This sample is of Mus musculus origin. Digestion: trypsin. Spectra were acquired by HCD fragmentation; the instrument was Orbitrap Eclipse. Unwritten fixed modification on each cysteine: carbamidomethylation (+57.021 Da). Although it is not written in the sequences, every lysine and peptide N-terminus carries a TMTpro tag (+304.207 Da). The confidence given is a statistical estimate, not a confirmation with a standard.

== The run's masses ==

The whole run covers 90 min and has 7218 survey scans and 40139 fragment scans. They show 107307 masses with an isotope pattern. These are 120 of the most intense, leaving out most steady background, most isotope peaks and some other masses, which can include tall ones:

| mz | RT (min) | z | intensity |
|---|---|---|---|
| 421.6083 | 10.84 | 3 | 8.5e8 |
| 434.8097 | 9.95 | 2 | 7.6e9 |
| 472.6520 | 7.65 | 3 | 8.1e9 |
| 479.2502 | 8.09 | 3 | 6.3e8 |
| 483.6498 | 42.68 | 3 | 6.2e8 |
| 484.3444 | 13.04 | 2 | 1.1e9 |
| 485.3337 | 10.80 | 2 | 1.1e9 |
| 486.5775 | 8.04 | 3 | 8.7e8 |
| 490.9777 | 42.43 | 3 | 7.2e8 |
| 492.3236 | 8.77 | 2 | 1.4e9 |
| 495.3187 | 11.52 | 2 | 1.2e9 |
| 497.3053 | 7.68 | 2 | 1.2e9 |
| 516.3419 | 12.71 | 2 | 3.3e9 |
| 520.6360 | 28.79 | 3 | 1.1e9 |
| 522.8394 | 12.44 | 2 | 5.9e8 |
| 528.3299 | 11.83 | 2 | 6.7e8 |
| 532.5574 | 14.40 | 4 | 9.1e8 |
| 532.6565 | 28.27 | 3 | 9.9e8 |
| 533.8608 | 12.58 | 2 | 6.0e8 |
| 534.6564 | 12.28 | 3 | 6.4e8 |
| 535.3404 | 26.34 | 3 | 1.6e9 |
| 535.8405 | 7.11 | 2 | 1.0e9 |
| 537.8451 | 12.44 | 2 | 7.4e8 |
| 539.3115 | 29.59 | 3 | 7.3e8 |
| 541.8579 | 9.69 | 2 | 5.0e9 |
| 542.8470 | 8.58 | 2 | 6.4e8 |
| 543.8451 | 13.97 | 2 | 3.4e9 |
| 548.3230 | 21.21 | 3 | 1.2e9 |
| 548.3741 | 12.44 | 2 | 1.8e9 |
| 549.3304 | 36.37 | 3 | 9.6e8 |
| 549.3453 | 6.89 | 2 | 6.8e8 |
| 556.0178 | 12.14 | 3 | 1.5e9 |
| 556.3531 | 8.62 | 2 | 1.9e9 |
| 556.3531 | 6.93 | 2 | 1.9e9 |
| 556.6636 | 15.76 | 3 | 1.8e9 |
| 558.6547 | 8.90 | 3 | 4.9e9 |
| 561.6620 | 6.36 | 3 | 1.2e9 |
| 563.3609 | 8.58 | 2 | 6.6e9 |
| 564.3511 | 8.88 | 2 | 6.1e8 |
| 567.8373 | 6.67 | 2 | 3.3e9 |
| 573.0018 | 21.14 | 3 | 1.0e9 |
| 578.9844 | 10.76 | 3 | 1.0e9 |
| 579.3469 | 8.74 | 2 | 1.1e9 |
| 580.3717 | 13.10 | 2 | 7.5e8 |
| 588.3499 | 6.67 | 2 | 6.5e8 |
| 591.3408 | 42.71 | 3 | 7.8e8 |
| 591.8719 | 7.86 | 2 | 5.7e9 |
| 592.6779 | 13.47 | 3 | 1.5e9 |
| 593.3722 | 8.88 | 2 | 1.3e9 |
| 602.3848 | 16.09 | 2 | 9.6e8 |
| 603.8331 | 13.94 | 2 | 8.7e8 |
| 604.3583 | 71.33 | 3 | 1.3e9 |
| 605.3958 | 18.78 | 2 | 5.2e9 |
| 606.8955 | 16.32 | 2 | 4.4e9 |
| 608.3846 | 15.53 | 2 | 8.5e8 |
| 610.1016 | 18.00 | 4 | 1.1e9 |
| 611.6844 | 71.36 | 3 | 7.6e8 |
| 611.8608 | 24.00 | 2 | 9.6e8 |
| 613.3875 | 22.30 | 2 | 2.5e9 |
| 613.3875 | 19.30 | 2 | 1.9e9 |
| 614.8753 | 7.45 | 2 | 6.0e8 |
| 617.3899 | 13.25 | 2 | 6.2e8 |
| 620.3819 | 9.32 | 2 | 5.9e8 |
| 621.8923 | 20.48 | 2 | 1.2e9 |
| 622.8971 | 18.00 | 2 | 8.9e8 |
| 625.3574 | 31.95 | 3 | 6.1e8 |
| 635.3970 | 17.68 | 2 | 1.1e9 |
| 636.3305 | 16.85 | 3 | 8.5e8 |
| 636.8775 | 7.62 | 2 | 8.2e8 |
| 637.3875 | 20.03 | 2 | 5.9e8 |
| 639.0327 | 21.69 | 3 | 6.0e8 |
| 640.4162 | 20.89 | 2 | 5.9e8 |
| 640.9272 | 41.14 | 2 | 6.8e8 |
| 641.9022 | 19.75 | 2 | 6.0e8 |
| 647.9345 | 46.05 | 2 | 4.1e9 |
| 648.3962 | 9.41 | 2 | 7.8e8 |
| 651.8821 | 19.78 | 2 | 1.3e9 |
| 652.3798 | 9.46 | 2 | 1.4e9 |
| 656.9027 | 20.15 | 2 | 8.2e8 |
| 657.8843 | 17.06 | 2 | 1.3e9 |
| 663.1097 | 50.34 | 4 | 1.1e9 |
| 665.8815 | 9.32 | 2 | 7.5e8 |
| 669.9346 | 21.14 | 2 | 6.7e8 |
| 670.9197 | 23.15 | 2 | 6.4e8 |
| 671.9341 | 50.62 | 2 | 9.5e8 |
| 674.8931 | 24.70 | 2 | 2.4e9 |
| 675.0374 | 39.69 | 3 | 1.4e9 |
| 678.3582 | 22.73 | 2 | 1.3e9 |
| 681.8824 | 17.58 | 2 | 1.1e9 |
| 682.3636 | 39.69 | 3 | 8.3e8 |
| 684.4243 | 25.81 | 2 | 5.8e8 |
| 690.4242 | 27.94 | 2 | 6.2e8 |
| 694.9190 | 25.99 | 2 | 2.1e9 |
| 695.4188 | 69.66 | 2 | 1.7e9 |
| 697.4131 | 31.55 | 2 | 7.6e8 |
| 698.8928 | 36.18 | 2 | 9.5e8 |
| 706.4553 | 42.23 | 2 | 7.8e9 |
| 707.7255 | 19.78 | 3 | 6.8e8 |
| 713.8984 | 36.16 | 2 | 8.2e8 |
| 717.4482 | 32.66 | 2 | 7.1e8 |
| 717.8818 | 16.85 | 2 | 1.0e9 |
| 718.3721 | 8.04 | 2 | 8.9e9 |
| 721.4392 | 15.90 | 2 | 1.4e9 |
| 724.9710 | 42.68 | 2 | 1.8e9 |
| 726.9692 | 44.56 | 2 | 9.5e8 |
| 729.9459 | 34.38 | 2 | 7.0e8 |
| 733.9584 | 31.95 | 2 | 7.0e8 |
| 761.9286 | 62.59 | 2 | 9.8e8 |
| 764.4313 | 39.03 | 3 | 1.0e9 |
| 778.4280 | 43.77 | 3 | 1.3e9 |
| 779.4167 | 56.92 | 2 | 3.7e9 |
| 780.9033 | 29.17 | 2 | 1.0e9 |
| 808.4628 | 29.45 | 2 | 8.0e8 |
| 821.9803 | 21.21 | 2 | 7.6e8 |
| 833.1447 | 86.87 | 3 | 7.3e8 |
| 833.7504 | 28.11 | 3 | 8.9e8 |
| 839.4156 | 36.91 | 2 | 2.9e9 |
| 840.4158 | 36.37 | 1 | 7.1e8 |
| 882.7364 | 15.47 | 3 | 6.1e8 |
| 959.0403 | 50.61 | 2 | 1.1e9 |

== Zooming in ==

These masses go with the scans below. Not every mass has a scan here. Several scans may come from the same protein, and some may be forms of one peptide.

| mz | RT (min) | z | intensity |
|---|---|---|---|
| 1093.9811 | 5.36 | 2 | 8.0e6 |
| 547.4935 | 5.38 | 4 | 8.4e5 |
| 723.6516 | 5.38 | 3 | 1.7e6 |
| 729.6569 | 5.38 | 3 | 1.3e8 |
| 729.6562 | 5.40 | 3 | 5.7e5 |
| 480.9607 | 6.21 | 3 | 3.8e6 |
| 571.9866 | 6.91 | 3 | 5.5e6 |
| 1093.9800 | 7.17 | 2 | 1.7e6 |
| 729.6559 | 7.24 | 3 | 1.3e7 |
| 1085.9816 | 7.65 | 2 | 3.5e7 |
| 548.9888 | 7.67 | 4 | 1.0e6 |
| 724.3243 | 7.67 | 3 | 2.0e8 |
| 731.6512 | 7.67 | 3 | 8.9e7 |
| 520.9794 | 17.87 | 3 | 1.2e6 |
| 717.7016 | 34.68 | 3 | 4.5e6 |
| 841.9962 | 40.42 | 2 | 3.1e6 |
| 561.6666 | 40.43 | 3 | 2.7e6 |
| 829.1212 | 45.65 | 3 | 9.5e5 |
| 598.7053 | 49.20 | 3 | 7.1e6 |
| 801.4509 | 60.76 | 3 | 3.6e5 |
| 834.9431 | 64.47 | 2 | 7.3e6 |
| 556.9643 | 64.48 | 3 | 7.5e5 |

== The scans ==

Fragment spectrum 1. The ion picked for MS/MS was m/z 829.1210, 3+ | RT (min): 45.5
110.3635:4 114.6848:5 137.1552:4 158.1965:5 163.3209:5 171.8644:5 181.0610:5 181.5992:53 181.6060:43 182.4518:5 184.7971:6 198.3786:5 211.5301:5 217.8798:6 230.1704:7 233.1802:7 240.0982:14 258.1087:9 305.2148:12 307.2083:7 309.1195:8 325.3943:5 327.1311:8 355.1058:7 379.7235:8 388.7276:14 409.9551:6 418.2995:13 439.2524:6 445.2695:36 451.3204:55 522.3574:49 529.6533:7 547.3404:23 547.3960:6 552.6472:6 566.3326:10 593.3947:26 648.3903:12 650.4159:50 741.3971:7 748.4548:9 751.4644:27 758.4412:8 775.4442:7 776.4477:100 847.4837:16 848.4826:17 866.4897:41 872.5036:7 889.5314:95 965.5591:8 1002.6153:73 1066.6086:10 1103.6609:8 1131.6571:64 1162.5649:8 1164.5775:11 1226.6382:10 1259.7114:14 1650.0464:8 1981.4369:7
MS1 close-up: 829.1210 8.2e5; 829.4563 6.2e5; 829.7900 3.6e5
Rank 1: LETQLLEQCTVDTGAAK [firm]
Peaks accounted for: int. EQ-H2O (240.0982), int. EQ (258.1087), tag ion (305.2148), b1 (418.2995), y1 (451.3204), y2 (522.3574), b2 (547.3404), y3 (593.3947), b3 (648.3903), y4 (650.4159), a4 (748.4548), y5 (751.4644), b4-H2O (758.4412), b4 (776.4477), y6-H2O (848.4826), y6 (866.4897), b5-NH3 (872.5036), b5 (889.5314), y7 (965.5591), b6 (1002.6153), y8 (1066.6086), a7 (1103.6609), b7 (1131.6571), y9 (1226.6382), b8 (1259.7114)

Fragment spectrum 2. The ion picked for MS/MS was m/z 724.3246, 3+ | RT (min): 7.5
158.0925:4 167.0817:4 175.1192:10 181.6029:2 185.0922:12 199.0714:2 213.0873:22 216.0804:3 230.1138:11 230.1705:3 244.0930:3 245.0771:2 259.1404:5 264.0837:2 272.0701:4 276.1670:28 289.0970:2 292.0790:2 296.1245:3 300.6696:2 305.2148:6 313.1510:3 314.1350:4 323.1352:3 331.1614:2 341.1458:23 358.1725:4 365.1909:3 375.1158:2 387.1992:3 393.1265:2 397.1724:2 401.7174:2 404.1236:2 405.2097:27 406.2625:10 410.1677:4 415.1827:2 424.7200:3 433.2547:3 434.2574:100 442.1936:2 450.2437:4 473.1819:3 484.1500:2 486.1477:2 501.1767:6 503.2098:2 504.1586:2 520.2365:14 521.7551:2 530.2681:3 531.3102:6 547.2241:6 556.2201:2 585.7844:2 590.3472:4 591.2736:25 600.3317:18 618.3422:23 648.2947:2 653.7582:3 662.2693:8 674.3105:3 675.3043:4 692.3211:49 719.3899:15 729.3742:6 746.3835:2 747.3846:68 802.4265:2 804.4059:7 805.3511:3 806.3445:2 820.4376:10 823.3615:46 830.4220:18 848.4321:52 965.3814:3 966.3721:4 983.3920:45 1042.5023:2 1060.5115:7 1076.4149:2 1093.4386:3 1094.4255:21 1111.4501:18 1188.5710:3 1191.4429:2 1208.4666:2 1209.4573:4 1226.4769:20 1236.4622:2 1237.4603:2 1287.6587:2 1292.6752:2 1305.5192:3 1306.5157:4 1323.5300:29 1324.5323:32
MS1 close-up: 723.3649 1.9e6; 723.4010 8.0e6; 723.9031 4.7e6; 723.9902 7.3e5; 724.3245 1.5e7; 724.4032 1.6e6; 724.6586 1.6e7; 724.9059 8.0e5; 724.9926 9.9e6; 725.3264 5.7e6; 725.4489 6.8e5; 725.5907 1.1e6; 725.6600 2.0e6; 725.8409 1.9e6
Rank 1: EPSETPDQCMTADETR [firm]
Peaks accounted for: y1-NH3 (158.0925), int. PS-H2O (167.0817), y1 (175.1192), int. PS (185.0922), int. PD (213.0873), int. DQ (244.0930), int. DE (245.0771), y2-NH3 (259.1404), int. CM-CO (264.0837), y2 (276.1670), int. QC (289.0970), int. CM (292.0790), int. PSE-H2O (296.1245), tag ion (305.2148), int. PSE (314.1350), int. PDQ (341.1458), int. CMT-H2O (375.1158), y3-H2O (387.1992), int. CMT (393.1265), int. DQC (404.1236), y3 (405.2097), a1 (406.2625), int. PSET (415.1827), b1 (434.2574), int. TPDQ (442.1936), int. PDQC (501.1767), y4-NH3 (503.2098), y4 (520.2365), b2 (531.3102), y9-H2O^2 (547.2241), a3 (590.3472), y5 (591.2736), b3-H2O (600.3317), b3 (618.3422), y11-NH3^2 (653.7582), y11^2 (662.2693), y6-H2O (674.3105), y6 (692.3211), a4 (719.3899), b4-H2O (729.3742), b4 (747.3846), y7-H2O (805.3511), a5 (820.4376), y7 (823.3615), b5-H2O (830.4220), b5 (848.4321), y8-H2O (965.3814), y8-NH3 (966.3721), y8 (983.3920), b7-H2O (1042.5023), b7 (1060.5115), y9-H2O (1093.4386), y9-NH3 (1094.4255), y9 (1111.4501), b8 (1188.5710), y10-H2O (1208.4666), y10-NH3 (1209.4573), y10 (1226.4769), y11-H2O (1305.5192), y11-NH3 (1306.5157), y11 (1323.5300), y11 13C (1324.5323)

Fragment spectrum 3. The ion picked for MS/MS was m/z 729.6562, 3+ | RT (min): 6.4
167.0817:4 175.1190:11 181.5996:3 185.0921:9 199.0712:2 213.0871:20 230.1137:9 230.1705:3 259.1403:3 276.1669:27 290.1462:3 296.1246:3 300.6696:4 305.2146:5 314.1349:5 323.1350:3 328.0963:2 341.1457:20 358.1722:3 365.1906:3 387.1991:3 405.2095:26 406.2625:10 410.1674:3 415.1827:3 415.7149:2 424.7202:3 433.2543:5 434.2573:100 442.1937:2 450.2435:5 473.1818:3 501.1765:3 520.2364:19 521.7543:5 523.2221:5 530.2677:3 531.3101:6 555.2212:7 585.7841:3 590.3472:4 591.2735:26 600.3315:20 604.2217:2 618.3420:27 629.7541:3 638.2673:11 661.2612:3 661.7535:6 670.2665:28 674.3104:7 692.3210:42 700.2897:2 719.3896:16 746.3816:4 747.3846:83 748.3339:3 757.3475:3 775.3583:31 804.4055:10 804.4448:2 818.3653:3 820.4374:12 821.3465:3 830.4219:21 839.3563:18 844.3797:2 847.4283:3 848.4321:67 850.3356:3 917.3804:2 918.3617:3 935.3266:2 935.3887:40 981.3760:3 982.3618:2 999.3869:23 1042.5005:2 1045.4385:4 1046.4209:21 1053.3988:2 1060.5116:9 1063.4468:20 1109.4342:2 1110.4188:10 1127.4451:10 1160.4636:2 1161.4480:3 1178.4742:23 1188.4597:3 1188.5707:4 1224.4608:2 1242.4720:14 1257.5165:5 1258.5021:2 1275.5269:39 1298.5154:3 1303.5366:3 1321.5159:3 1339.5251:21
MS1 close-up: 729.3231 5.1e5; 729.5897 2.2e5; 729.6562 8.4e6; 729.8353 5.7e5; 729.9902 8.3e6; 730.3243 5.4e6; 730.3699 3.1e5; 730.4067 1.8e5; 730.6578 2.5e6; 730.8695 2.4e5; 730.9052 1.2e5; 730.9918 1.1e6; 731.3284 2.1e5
Compared with scan 2, this peptide measures about 15.99 Da heavier. Recurring here: scan 2's b7, b8, y1, y2, y3, y4, y5 and y6. Moved by the same mass: scan 2's y7 to 839.3563, y8 to 999.3869, y9 to 1127.4451, y10 to 1242.4720, y11 to 1339.5251.
Rank 1: EPSETPDQCM(+15.99)TADETR [firm]
Peaks accounted for: int. PS-H2O (167.0817), y1 (175.1190), int. PS (185.0921), int. PD (213.0871), y2-NH3 (259.1403), y2 (276.1669), int. PSE-H2O (296.1246), tag ion (305.2146), int. PSE (314.1349), int. PDQ (341.1457), y3-H2O (387.1991), y3 (405.2095), a1 (406.2625), int. PSET (415.1827), b1 (434.2573), int. TPDQ (442.1937), int. PDQC (501.1765), y4 (520.2364), b2 (531.3101), y9-H2O^2 (555.2212), a3 (590.3472), y5 (591.2735), b3-H2O (600.3315), b3 (618.3420), y11-CH4SO^2 (638.2673), y11-H2O^2 (661.2612), y11-NH3^2 (661.7535), y11^2 (670.2665), y6-H2O (674.3104), y6 (692.3210), a4 (719.3896), b4 (747.3846), y7-CH4SO (775.3583), a5 (820.4374), y7-H2O (821.3465), b5-H2O (830.4219), y7 (839.3563), b5 (848.4321), y8-CH4SO (935.3887), y8-H2O (981.3760), y8-NH3 (982.3618), y8 (999.3869), b7-H2O (1042.5005), b7 (1060.5116), y9-CH4SO (1063.4468), y9-H2O (1109.4342), y9-NH3 (1110.4188), y9 (1127.4451), y10-CH4SO (1178.4742), b8 (1188.5707), y10-H2O (1224.4608), y10 (1242.4720), y11-CH4SO (1275.5269), y11-H2O (1321.5159), y11 (1339.5251)

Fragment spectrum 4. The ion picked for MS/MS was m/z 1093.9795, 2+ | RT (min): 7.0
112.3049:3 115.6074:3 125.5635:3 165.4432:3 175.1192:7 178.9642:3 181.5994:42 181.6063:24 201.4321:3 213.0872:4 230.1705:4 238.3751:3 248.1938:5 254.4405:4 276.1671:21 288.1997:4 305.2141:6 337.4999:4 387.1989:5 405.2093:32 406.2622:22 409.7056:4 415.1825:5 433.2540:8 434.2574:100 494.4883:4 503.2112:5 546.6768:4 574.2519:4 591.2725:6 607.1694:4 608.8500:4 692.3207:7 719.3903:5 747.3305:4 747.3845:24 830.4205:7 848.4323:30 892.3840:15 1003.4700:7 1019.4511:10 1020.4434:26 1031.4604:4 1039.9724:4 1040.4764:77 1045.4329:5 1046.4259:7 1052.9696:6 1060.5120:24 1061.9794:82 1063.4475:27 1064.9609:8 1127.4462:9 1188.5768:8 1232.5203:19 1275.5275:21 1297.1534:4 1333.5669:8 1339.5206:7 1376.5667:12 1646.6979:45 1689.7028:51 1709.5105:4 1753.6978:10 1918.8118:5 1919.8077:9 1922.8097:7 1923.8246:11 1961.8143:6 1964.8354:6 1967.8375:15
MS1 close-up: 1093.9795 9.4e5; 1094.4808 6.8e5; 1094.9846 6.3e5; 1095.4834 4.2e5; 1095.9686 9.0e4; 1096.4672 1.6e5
Same neutral mass as scan 3, at another charge. Shared peaks include scan 3's b8, y1, y2, y3, y5, y6, y9 and y11.
Rank 1: EPSETPDQCM(+15.99)TADETR [firm]
Peaks accounted for: y1 (175.1192), y2 (276.1671), tag ion (305.2141), y3-H2O (387.1989), y3 (405.2093), a1 (406.2622), int. PSET (415.1825), b1 (434.2574), y4-NH3 (503.2112), y5-NH3 (574.2519), y5 (591.2725), y6 (692.3207), a4 (719.3903), b4 (747.3845), b5-H2O (830.4205), b5 (848.4323), b7 (1060.5120), precursor-CH4SO^2 (1061.9794), y9-CH4SO (1063.4475), y9 (1127.4462), b8 (1188.5768), y11-CH4SO (1275.5275), y11 (1339.5206), y12-CH4SO (1376.5667), y15-CH4SO (1689.7028), y15 (1753.6978)

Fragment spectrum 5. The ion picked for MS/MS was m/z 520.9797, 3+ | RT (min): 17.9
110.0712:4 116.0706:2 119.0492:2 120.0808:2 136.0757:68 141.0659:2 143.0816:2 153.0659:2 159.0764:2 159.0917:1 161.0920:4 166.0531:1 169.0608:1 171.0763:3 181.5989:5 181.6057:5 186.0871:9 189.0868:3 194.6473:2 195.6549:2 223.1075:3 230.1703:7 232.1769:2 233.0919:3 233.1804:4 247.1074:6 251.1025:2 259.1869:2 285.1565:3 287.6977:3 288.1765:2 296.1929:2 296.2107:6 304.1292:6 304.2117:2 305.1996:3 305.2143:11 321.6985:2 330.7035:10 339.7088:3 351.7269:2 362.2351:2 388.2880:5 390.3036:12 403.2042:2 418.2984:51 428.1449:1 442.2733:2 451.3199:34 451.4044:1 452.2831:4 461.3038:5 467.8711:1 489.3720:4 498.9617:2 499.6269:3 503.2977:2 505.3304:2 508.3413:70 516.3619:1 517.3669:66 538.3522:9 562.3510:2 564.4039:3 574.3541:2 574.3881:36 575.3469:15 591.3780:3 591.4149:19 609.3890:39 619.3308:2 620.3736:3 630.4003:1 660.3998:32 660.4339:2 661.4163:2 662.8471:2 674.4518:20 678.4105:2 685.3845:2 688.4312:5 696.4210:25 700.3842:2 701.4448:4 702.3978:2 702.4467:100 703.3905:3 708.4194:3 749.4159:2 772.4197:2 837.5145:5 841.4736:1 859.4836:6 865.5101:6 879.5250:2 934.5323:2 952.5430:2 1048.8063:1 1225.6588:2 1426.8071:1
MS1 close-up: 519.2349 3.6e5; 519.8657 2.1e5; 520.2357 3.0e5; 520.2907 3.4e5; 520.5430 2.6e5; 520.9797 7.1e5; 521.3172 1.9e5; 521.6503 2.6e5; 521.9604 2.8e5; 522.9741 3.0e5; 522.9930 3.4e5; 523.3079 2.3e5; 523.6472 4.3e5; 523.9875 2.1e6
Rank 1: LVGQYSTGK [firm]
Peaks accounted for: immonium Y (136.0757), int. TG-H2O (141.0659), int. TG (159.0764), int. ST-CO (161.0920), int. ST-H2O (171.0763), int. GQ (186.0871), int. ST (189.0868), int. YS-CO (223.1075), int. YS-H2O (233.0919), int. YS (251.1025), int. VGQ (285.1565), y3-H2O^2 (296.1929), y3^2 (305.1996), tag ion (305.2143), y4-H2O^2 (339.7088), a1 (390.3036), b1 (418.2984), y1 (451.3199), a2 (489.3720), y2 (508.3413), b2 (517.3669), b3 (574.3881), y3-H2O (591.3780), y3 (609.3890), a4 (674.4518), y4-H2O (678.4105), y4 (696.4210), b4 (702.4467), a5 (837.5145), y5-H2O (841.4736), y5 (859.4836), b5 (865.5101), b6-H2O (934.5323), b6 (952.5430)

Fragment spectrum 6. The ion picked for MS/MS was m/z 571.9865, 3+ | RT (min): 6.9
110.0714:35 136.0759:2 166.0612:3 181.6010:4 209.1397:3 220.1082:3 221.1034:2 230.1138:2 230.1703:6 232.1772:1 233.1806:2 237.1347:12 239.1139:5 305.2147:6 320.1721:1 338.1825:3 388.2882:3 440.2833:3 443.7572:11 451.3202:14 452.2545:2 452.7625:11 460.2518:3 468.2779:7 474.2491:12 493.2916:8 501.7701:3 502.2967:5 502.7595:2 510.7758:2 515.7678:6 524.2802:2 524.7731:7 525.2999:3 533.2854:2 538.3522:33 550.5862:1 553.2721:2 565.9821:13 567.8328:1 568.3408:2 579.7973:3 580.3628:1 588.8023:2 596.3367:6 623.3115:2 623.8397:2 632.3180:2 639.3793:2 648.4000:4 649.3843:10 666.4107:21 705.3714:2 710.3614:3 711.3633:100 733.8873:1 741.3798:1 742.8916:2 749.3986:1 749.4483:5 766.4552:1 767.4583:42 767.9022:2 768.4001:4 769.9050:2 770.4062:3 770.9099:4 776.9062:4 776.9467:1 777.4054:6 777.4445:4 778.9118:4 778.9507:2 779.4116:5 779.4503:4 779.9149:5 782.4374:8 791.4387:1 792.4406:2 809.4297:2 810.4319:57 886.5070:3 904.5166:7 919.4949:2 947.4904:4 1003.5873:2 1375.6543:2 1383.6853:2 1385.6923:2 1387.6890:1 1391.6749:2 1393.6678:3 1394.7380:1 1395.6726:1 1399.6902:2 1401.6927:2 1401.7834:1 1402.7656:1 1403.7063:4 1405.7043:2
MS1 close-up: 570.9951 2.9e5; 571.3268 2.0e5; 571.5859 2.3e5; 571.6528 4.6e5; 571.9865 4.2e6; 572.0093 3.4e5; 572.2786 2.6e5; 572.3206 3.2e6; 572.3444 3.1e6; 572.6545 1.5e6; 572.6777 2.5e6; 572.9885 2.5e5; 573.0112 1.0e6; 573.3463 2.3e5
Rank 1: YGADVHTQSK [firm]
Peaks accounted for: immonium H (110.0714), immonium Y (136.0759), int. VH-CO (209.1397), int. HT-H2O (221.1034), int. TQ (230.1138), int. VH (237.1347), int. HT (239.1139), tag ion (305.2147), int. VHT-H2O (320.1721), int. VHT (338.1825), a1 (440.2833), y5-H2O^2 (443.7572), y1 (451.3202), y5^2 (452.7625), b1 (468.2779), b6^2 (474.2491), y6-H2O^2 (493.2916), y6^2 (502.2967), b7-H2O^2 (515.7678), b7^2 (524.7731), b2 (525.2999), y2 (538.3522), precursor-H2O^3 (565.9821), a3 (568.3408), b8-H2O^2 (579.7973), b8^2 (588.8023), b3 (596.3367), b9-H2O^2 (623.3115), y9^2 (623.8397), b9^2 (632.3180), y3-H2O (648.4000), y3-NH3 (649.3843), y3 (666.4107), b4 (711.3633), y4-H2O (749.4483), y4 (767.4583), a5 (782.4374), b5 (810.4319), y5-H2O (886.5070), y5 (904.5166), a6 (919.4949), b6 (947.4904), y6 (1003.5873)

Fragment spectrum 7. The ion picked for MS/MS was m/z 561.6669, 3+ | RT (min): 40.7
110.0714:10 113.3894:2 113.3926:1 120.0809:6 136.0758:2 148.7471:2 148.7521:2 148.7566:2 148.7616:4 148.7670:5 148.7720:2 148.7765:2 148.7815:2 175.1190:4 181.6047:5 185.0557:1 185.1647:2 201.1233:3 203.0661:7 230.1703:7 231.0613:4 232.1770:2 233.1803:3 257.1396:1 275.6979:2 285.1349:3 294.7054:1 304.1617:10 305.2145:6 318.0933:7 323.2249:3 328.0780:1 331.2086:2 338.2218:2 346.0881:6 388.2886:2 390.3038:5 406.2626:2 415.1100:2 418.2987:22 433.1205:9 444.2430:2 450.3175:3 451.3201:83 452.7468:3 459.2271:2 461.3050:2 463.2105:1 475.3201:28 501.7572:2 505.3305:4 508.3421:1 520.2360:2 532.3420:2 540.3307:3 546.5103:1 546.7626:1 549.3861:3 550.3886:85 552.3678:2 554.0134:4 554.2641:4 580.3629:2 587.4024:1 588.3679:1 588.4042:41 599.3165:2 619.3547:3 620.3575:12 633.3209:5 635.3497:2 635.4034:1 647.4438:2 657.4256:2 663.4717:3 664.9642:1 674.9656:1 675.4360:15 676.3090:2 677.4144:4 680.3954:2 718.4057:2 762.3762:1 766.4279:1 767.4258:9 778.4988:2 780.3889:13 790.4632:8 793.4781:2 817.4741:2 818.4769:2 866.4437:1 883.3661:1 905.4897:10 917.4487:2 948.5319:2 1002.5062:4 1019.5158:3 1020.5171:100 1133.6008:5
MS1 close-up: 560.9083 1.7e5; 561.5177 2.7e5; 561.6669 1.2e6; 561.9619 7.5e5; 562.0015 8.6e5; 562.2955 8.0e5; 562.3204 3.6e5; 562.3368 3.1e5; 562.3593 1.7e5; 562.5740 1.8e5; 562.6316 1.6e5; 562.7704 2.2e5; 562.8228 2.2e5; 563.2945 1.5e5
Rank 1: LGLSDDDIVK [firm]
Peaks accounted for: int. SD-H2O (185.0557), int. LS (201.1233), int. SD (203.0661), int. DD (231.0613), y2^2 (275.6979), tag ion (305.2145), int. SDD (318.0933), int. DDD (346.0881), a1 (390.3038), b1 (418.2987), int. SDDD (433.1205), y1 (451.3201), b2 (475.3201), y2 (550.3886), b3 (588.4042), a4 (647.4438), b4-H2O (657.4256), y3 (663.4717), b4 (675.4360), y4 (778.4988), b5 (790.4632), b6 (905.4897), b7-H2O (1002.5062), b7 (1020.5171), b8 (1133.6008)

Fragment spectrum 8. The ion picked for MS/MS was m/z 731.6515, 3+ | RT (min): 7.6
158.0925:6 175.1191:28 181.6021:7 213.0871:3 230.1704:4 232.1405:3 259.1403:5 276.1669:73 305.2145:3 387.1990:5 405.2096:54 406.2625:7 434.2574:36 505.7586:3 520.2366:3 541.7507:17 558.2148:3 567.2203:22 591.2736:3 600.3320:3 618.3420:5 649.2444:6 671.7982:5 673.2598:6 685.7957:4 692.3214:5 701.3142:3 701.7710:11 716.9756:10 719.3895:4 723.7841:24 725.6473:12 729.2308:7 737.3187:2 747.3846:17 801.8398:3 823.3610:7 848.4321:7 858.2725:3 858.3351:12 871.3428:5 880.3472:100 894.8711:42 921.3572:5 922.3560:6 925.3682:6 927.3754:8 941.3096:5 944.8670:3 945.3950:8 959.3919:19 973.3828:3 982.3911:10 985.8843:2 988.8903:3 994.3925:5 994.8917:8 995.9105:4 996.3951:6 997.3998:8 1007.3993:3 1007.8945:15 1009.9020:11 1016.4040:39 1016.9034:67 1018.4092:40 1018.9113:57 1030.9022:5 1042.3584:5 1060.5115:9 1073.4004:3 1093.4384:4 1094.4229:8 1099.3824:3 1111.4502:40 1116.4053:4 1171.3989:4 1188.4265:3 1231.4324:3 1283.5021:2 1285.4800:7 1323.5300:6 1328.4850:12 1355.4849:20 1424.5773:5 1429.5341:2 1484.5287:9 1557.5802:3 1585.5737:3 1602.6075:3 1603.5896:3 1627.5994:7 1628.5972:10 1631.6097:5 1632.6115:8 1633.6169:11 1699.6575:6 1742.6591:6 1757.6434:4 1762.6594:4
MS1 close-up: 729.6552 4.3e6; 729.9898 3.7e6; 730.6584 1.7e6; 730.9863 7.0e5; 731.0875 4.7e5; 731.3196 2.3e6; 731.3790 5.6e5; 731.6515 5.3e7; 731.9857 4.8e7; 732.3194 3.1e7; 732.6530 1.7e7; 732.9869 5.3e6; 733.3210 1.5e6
Against scan 2, this peptide measures about 21.98 Da heavier. The peaks in common include that scan's y1, y2, y3, y4, y5, y6, y7 and y9. Shifted by that mass, divided by the ion's charge: that scan's y11^2 to 673.2598.
Rank 1: EPSETPDQCMTADETR with a sodium ion in place of a proton (+21.982 Da); the site is not settled [good]
Peaks accounted for: y1-NH3 (158.0925), y1 (175.1191), y2-NH3 (259.1403), y2 (276.1669), tag ion (305.2145), y3-H2O (387.1990), y3 (405.2096), a1 (406.2625), b1 (434.2574), y4 (520.2366), y5 (591.2736), b3-H2O (600.3320), b3 (618.3420), int. PSETPD(+21.98) (649.2444), y11^2 (673.2598), y6 (692.3214), a4 (719.3895), y12^2 (723.7841), precursor-H2O^3 (725.6473), b4 (747.3846), y7 (823.3610), b5 (848.4321), y15-H2O^2 (871.3428), y15^2 (880.3472), y9-H2O (1093.4384), y9-NH3 (1094.4229), y9 (1111.4502), y10-NH3 (1231.4324), y11-NH3 (1328.4850), y12-NH3 (1429.5341), y13-H2O (1557.5802), y15-NH3 (1742.6591)

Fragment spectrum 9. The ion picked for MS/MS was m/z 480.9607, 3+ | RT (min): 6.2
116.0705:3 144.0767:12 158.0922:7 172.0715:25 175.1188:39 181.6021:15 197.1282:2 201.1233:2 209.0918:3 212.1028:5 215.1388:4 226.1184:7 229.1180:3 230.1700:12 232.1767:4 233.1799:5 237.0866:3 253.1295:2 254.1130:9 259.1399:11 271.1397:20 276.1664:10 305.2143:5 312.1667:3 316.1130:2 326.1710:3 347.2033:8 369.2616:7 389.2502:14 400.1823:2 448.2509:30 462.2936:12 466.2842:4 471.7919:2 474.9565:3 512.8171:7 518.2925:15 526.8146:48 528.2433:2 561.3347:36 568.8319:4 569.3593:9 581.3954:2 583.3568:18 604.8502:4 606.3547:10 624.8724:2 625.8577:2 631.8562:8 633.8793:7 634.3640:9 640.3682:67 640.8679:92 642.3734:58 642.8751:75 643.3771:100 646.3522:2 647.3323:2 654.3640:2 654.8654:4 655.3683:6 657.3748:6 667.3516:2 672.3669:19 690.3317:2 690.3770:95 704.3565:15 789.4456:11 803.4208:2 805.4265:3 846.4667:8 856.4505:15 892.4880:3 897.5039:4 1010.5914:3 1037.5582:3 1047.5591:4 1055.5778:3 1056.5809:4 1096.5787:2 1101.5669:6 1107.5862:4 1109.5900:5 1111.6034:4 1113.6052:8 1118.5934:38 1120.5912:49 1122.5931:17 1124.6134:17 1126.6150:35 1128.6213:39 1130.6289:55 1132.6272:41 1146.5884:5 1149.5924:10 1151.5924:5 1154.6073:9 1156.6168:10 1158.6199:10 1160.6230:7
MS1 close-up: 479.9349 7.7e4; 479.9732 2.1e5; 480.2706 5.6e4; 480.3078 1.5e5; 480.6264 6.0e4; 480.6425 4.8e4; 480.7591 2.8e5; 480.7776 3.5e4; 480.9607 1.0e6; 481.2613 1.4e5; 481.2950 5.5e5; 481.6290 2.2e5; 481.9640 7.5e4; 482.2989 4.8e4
Rank 1: KGEEITR [good]
Peaks accounted for: y1-NH3 (158.0922), y1 (175.1188), y2-NH3 (259.1399), y2 (276.1664), tag ion (305.2143), b1^2 (369.2616), y3 (389.2502), b3^2 (462.2936), precursor-H2O^3 (474.9565), y4 (518.2925), b4^2 (526.8146), b5^2 (583.3568), b6-H2O^2 (624.8724), b6^2 (633.8793), y5 (647.3323), y6 (704.3565)

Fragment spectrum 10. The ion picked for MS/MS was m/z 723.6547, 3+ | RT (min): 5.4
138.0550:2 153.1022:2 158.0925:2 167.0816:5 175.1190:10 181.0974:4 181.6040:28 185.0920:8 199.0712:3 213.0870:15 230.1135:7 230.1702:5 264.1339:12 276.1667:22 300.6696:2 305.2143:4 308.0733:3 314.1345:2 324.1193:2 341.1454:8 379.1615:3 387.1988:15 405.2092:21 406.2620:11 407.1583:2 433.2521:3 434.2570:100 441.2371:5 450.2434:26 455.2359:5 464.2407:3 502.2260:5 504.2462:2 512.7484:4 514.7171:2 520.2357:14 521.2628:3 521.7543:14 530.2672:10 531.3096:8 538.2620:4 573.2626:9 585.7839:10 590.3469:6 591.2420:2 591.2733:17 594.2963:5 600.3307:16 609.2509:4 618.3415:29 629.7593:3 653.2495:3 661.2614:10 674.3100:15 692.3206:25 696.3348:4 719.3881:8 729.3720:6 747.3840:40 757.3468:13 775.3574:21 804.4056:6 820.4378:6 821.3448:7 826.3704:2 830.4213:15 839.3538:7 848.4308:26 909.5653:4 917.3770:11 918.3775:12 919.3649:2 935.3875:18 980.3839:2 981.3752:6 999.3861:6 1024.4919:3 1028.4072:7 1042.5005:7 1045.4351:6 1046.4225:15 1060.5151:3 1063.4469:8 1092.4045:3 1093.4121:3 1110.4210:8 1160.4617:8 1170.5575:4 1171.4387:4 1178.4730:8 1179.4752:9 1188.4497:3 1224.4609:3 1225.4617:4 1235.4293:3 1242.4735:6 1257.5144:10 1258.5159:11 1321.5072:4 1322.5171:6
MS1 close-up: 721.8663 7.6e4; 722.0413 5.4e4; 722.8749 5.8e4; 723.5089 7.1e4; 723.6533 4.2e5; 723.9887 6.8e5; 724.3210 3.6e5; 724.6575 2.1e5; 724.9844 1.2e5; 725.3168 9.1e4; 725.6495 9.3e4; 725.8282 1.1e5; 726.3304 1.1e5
Relative to scan 4, the neutral mass is about 18.00 Da lighter. Recurring here: that scan's b1, b4, b5, y1, y2, y3, y5 and y6. Moved by the same mass: that scan's b7 to 1042.5005, b8 to 1170.5575, y11 to 1321.5072.
Rank 1: EPSETPD(-18.01)QCM(+15.99)TADETR [fair]
Peaks accounted for: y1-NH3 (158.0925), int. PS-H2O (167.0816), y1 (175.1190), int. PS (185.0920), y2 (276.1667), tag ion (305.2143), int. CM(+15.99) (308.0733), int. PSE (314.1345), y3-H2O (387.1988), y3 (405.2092), a1 (406.2620), b1 (434.2570), y4-H2O (502.2260), y4 (520.2357), b2 (531.3096), y5-H2O (573.2626), a3 (590.3469), y5 (591.2733), b3-H2O (600.3307), int. PSETPD(-18.01) (609.2509), b3 (618.3415), y11^2 (661.2614), y6-H2O (674.3100), y6 (692.3206), a4 (719.3881), b4-H2O (729.3720), b4 (747.3840), y7-CH4SO (775.3574), a5 (820.4378), y7-H2O (821.3448), b5-H2O (830.4213), y7 (839.3538), b5 (848.4308), y8-CH4SO (935.3875), y8-H2O (981.3752), y8 (999.3861), b7-H2O (1024.4919), b7 (1042.5005), y9-CH4SO (1063.4469), y9-NH3 (1110.4210), y10-CH4SO (1160.4617), b8 (1170.5575), y10 (1224.4609), y10 13C (1225.4617), y11-CH4SO (1257.5144), y11-CH4SO 13C (1258.5159), y11 (1321.5072), y11 13C (1322.5171)

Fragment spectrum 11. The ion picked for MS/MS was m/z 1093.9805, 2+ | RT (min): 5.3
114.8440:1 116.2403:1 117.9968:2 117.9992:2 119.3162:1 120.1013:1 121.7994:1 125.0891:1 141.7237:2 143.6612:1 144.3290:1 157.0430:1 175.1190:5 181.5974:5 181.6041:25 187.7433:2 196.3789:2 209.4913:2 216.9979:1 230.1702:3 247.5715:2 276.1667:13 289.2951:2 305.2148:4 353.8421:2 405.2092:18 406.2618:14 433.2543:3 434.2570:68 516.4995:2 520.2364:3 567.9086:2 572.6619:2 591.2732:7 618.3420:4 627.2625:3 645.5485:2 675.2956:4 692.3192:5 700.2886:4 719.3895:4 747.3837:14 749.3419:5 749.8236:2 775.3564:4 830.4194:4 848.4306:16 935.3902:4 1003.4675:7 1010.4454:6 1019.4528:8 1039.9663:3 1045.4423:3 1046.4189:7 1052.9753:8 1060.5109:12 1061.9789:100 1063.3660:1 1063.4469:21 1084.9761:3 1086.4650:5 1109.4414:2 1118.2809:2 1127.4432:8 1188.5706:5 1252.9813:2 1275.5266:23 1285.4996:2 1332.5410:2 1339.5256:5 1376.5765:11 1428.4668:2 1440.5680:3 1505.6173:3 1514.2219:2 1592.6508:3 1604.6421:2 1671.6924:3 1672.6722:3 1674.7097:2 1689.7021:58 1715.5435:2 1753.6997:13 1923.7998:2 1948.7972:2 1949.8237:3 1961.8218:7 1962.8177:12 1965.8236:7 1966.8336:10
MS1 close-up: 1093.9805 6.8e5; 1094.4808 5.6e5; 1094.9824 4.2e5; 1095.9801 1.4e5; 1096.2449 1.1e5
The same neutral mass as scan 3, in a different charge state. Recurring here: scan 3's y1, y2, y3, y4, y5, y6, y9 and y11.
Rank 1: EPSETPDQCM(+15.99)TADETR [firm]
Peaks accounted for: y1 (175.1190), y2 (276.1667), tag ion (305.2148), y3 (405.2092), a1 (406.2618), b1 (434.2570), y4 (520.2364), y5 (591.2732), b3 (618.3420), int. PSETPD (627.2625), y6-NH3 (675.2956), y6 (692.3192), a4 (719.3895), b4 (747.3837), y7-CH4SO (775.3564), b5-H2O (830.4194), b5 (848.4306), y8-CH4SO (935.3902), b7 (1060.5109), precursor-CH4SO^2 (1061.9789), y9-CH4SO (1063.4469), precursor-H2O^2 (1084.9761), y9-H2O (1109.4414), y9 (1127.4432), b8 (1188.5706), y11-CH4SO (1275.5266), y11 (1339.5256), y12-CH4SO (1376.5765), y12 (1440.5680), y13-CH4SO (1505.6173), y14-CH4SO (1592.6508), y15-CH4SO (1689.7021), y15 (1753.6997)

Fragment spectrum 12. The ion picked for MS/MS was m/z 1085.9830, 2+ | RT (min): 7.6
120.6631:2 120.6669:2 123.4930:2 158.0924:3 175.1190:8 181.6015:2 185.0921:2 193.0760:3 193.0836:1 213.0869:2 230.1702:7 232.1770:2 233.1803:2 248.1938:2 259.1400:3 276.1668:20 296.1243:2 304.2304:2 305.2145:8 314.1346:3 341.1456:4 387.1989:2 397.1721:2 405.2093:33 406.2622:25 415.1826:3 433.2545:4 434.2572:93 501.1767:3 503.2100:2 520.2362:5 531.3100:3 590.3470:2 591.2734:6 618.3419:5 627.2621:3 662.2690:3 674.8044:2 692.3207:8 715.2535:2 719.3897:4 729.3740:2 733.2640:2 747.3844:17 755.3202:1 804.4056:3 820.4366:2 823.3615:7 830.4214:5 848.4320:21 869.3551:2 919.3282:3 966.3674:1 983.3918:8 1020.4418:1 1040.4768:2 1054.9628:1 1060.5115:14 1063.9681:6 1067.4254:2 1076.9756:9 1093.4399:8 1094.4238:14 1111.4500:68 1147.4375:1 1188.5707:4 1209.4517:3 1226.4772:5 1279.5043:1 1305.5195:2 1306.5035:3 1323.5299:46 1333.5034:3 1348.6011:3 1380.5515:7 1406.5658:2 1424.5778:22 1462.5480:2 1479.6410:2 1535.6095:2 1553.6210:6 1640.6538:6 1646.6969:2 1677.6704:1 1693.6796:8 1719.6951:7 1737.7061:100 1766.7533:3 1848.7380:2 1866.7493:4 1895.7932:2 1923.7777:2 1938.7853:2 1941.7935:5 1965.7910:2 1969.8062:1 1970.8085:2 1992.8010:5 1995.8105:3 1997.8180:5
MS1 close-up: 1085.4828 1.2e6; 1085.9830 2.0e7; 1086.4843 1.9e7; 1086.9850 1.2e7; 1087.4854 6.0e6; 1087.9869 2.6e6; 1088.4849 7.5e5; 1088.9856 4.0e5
Same neutral mass as scan 2, in a different charge state and at about the same time. Recurring here: scan 2's y5, y6, y7, y8, y9, y10, y11 and y11^2.
Rank 1: EPSETPDQCMTADETR [firm]
Peaks accounted for: y1-NH3 (158.0924), y1 (175.1190), int. PS (185.0921), int. PD (213.0869), y2-NH3 (259.1400), y2 (276.1668), int. PSE-H2O (296.1243), tag ion (305.2145), int. PSE (314.1346), int. PDQ (341.1456), y3-H2O (387.1989), y3 (405.2093), a1 (406.2622), int. PSET (415.1826), b1 (434.2572), int. PDQC (501.1767), y4-NH3 (503.2100), y4 (520.2362), b2 (531.3100), a3 (590.3470), y5 (591.2734), b3 (618.3419), int. PSETPD (627.2621), y11^2 (662.2690), y6 (692.3207), a4 (719.3897), b4-H2O (729.3740), int. PDQCMT (733.2640), b4 (747.3844), a5 (820.4366), y7 (823.3615), b5-H2O (830.4214), b5 (848.4320), y15^2 (869.3551), y8-NH3 (966.3674), y8 (983.3918), b7 (1060.5115), precursor-H2O^2 (1076.9756), y9-H2O (1093.4399), y9-NH3 (1094.4238), y9 (1111.4500), b8 (1188.5707), y10-NH3 (1209.4517), y10 (1226.4772), y11-H2O (1305.5195), y11-NH3 (1306.5035), y11 (1323.5299), b9 (1348.6011), y12-H2O (1406.5658), y12 (1424.5778), b10 (1479.6410), y13-H2O (1535.6095), y13 (1553.6210), y14 (1640.6538), y15-H2O (1719.6951), y15 (1737.7061), b13 (1766.7533), b14 (1895.7932)

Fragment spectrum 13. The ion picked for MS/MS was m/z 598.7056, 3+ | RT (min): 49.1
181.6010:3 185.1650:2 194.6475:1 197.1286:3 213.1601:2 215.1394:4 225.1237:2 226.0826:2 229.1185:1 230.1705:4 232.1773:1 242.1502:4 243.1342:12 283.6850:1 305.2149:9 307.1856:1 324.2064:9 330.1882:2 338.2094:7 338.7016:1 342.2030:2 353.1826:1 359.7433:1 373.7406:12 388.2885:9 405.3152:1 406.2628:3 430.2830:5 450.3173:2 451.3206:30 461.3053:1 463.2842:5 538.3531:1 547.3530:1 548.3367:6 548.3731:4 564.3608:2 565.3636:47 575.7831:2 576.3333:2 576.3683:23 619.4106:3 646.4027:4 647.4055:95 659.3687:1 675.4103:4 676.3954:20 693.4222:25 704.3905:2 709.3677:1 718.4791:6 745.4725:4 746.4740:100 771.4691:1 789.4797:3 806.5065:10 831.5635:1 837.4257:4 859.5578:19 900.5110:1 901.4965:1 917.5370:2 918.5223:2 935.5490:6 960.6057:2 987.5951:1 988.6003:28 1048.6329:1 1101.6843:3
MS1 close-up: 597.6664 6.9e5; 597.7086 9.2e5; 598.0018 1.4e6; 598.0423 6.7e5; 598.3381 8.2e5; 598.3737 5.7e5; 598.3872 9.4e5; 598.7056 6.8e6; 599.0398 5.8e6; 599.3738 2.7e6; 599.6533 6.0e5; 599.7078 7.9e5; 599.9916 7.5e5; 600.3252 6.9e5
Rank 1: TGLAVLELQNK [firm]
Peaks accounted for: int. VL-CO (185.1650), int. VL (213.1601), int. LE-CO (215.1394), int. LE-H2O (225.1237), int. LQ (242.1502), int. LE (243.1342), tag ion (305.2149), y3-NH3^2 (338.7016), int. VLE (342.2030), b1 (406.2628), y1 (451.3206), b2 (463.2842), y2-H2O (547.3530), y2-NH3 (548.3367), a3 (548.3731), y2 (565.3636), b3 (576.3683), a4 (619.4106), b4 (647.4055), y3-H2O (675.4103), y3-NH3 (676.3954), y3 (693.4222), a5 (718.4791), b5 (746.4740), y4-NH3 (789.4797), y4 (806.5065), a6 (831.5635), b6 (859.5578), y5-H2O (917.5370), y5-NH3 (918.5223), y5 (935.5490), a7 (960.6057), b7 (988.6003), y6 (1048.6329), b8 (1101.6843)

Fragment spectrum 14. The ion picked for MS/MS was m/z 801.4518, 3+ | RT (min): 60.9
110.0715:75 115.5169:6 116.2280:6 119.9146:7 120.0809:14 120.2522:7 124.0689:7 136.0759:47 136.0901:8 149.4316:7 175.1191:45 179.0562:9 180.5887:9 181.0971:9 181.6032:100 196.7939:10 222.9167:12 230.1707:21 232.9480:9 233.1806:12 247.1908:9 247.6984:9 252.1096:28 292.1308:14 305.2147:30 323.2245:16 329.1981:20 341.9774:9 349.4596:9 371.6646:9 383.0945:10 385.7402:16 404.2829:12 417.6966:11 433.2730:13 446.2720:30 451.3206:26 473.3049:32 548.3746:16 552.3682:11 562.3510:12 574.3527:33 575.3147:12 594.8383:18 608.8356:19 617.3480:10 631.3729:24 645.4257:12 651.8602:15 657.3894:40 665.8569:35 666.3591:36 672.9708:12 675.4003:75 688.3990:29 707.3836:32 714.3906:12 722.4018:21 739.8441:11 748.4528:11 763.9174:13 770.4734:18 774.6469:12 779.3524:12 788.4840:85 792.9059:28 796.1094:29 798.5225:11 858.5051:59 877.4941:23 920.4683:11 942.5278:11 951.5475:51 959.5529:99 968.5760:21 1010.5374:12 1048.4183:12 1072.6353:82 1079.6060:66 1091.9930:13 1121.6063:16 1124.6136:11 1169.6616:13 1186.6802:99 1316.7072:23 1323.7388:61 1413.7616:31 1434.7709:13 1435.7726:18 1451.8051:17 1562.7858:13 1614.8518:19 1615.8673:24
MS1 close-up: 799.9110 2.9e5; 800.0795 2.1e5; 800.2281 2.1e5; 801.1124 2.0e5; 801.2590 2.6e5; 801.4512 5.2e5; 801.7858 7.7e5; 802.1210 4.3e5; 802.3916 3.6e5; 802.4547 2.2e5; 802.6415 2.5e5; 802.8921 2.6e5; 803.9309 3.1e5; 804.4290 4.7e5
Rank 1: PATTLYQHNLTGILETAVR [firm]
Peaks accounted for: immonium H (110.0715), immonium Y (136.0759), y1 (175.1191), int. HN (252.1096), int. YQ (292.1308), tag ion (305.2147), y4 (446.2720), b2 (473.3049), b3 (574.3527), y5 (575.3147), b8^2 (608.8356), b4-H2O (657.3894), b9^2 (665.8569), b9^2 13C (666.3591), b4 (675.4003), y6 (688.3990), b10^2 (722.4018), b11-H2O^2 (763.9174), b5-H2O (770.4734), b5 (788.4840), y8 (858.5051), y9-NH3 (942.5278), b6 (951.5475), y9 (959.5529), y10 (1072.6353), b7 (1079.6060), y11-NH3 (1169.6616), y11 (1186.6802), y12 (1323.7388), y13-NH3 (1434.7709), y13-NH3 13C (1435.7726), y13 (1451.8051), y14 (1614.8518), y14 13C (1615.8673)

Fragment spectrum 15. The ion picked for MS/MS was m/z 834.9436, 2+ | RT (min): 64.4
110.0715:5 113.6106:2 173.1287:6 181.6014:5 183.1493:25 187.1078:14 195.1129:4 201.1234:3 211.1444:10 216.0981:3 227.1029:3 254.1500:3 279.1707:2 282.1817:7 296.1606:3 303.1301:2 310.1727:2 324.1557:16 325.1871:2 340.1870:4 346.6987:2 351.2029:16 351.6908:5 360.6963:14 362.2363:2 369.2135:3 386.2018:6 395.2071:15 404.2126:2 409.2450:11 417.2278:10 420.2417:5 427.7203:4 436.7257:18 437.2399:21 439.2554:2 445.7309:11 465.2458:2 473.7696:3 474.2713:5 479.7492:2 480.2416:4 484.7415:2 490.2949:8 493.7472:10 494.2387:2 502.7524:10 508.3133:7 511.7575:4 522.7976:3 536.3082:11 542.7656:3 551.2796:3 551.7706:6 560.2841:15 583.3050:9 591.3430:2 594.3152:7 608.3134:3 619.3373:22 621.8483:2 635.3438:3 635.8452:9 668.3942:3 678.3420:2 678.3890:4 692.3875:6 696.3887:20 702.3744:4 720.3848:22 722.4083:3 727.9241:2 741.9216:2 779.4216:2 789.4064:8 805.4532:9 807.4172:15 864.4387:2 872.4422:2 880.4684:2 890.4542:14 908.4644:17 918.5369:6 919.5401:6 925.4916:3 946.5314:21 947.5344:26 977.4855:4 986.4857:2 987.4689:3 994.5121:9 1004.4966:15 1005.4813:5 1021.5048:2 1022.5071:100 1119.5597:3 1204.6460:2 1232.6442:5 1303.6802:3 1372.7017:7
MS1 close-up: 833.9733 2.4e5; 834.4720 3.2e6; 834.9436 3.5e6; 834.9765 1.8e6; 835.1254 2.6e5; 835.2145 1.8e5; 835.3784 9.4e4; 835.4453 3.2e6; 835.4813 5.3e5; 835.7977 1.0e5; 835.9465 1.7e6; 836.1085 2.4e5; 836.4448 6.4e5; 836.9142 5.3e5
Rank 1: GQETSTNPIASIF [firm]
Peaks accounted for: y2 (279.1707), int. PIA (282.1817), int. STN (303.1301), int. NPI (325.1871), b1 (362.2363), int. PIAS (369.2135), y4 (437.2399), b2 (490.2949), a3 (591.3430), b3 (619.3373), a4 (692.3875), b4-H2O (702.3744), b4 (720.3848), a5 (779.4216), b5-H2O (789.4064), b5 (807.4172), a6 (880.4684), b6-H2O (890.4542), b6 (908.4644), a7 (994.5121), b7-H2O (1004.4966), b7-NH3 (1005.4813), b7 (1022.5071), b8 (1119.5597), a9 (1204.6460), b9 (1232.6442), b10 (1303.6802), b11-H2O (1372.7017)

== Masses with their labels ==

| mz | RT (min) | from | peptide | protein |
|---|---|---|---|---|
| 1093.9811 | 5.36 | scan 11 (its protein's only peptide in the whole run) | EPSETPDQCM(+15.99)TADETR | Cd44 (rests on one peptide) |
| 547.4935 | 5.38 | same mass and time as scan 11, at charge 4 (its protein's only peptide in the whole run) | EPSETPDQCM(+15.99)TADETR | Cd44 (rests on one peptide) |
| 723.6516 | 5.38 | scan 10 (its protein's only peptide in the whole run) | EPSETPD(-18.01)QCM(+15.99)TADETR (uncertain) | Cd44, if the peptide is right (rests on one peptide) |
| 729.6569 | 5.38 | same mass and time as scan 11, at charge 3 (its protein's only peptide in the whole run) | EPSETPDQCM(+15.99)TADETR | Cd44 (rests on one peptide) |
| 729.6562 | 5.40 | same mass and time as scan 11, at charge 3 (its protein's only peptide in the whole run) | EPSETPDQCM(+15.99)TADETR | Cd44 (rests on one peptide) |
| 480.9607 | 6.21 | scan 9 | KGEEITR | Sbno1 |
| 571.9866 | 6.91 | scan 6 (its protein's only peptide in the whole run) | YGADVHTQSK | Gabpb1 (rests on one peptide) |
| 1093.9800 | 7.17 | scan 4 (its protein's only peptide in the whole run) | EPSETPDQCM(+15.99)TADETR | Cd44 (rests on one peptide) |
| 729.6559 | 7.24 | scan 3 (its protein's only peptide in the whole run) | EPSETPDQCM(+15.99)TADETR | Cd44 (rests on one peptide) |
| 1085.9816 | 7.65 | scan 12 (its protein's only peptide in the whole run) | EPSETPDQCMTADETR | Cd44 (rests on one peptide) |
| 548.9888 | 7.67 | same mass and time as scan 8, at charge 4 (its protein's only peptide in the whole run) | EPSETPDQCMTADETR, carrying a sodium ion in place of a proton (+21.982 Da) at an undetermined site | Cd44 (rests on one peptide) |
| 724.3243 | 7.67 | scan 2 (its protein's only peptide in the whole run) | EPSETPDQCMTADETR | Cd44 (rests on one peptide) |
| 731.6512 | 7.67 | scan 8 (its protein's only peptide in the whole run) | EPSETPDQCMTADETR with a sodium ion in place of a proton (+21.982 Da) (unlocalised) | Cd44 (rests on one peptide) |
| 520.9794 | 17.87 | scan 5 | LVGQYSTGK | Ehd4 (or a close relative) |
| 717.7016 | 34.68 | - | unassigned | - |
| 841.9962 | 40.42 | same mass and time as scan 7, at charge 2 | LGLSDDDIVK | Lars1 |
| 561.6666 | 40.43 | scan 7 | LGLSDDDIVK | Lars1 |
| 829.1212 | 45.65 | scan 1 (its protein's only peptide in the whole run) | LETQLLEQCTVDTGAAK | Actr10 (rests on one peptide) |
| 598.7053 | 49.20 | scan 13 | TGLAVLELQNK | Sbno1 |
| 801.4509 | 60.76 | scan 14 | PATTLYQHNLTGILETAVR | Tubgcp3 |
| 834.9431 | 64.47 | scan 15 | GQETSTNPIASIF | Idh1 |
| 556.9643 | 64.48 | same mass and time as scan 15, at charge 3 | GQETSTNPIASIF | Idh1 |

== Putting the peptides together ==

- Scans 9 and 13: 2 peptides of Protein strawberry notch homolog 1 (Sbno1, Q689Z5). These scans cover residues 453-463 and 706-712 of its 1390 residues.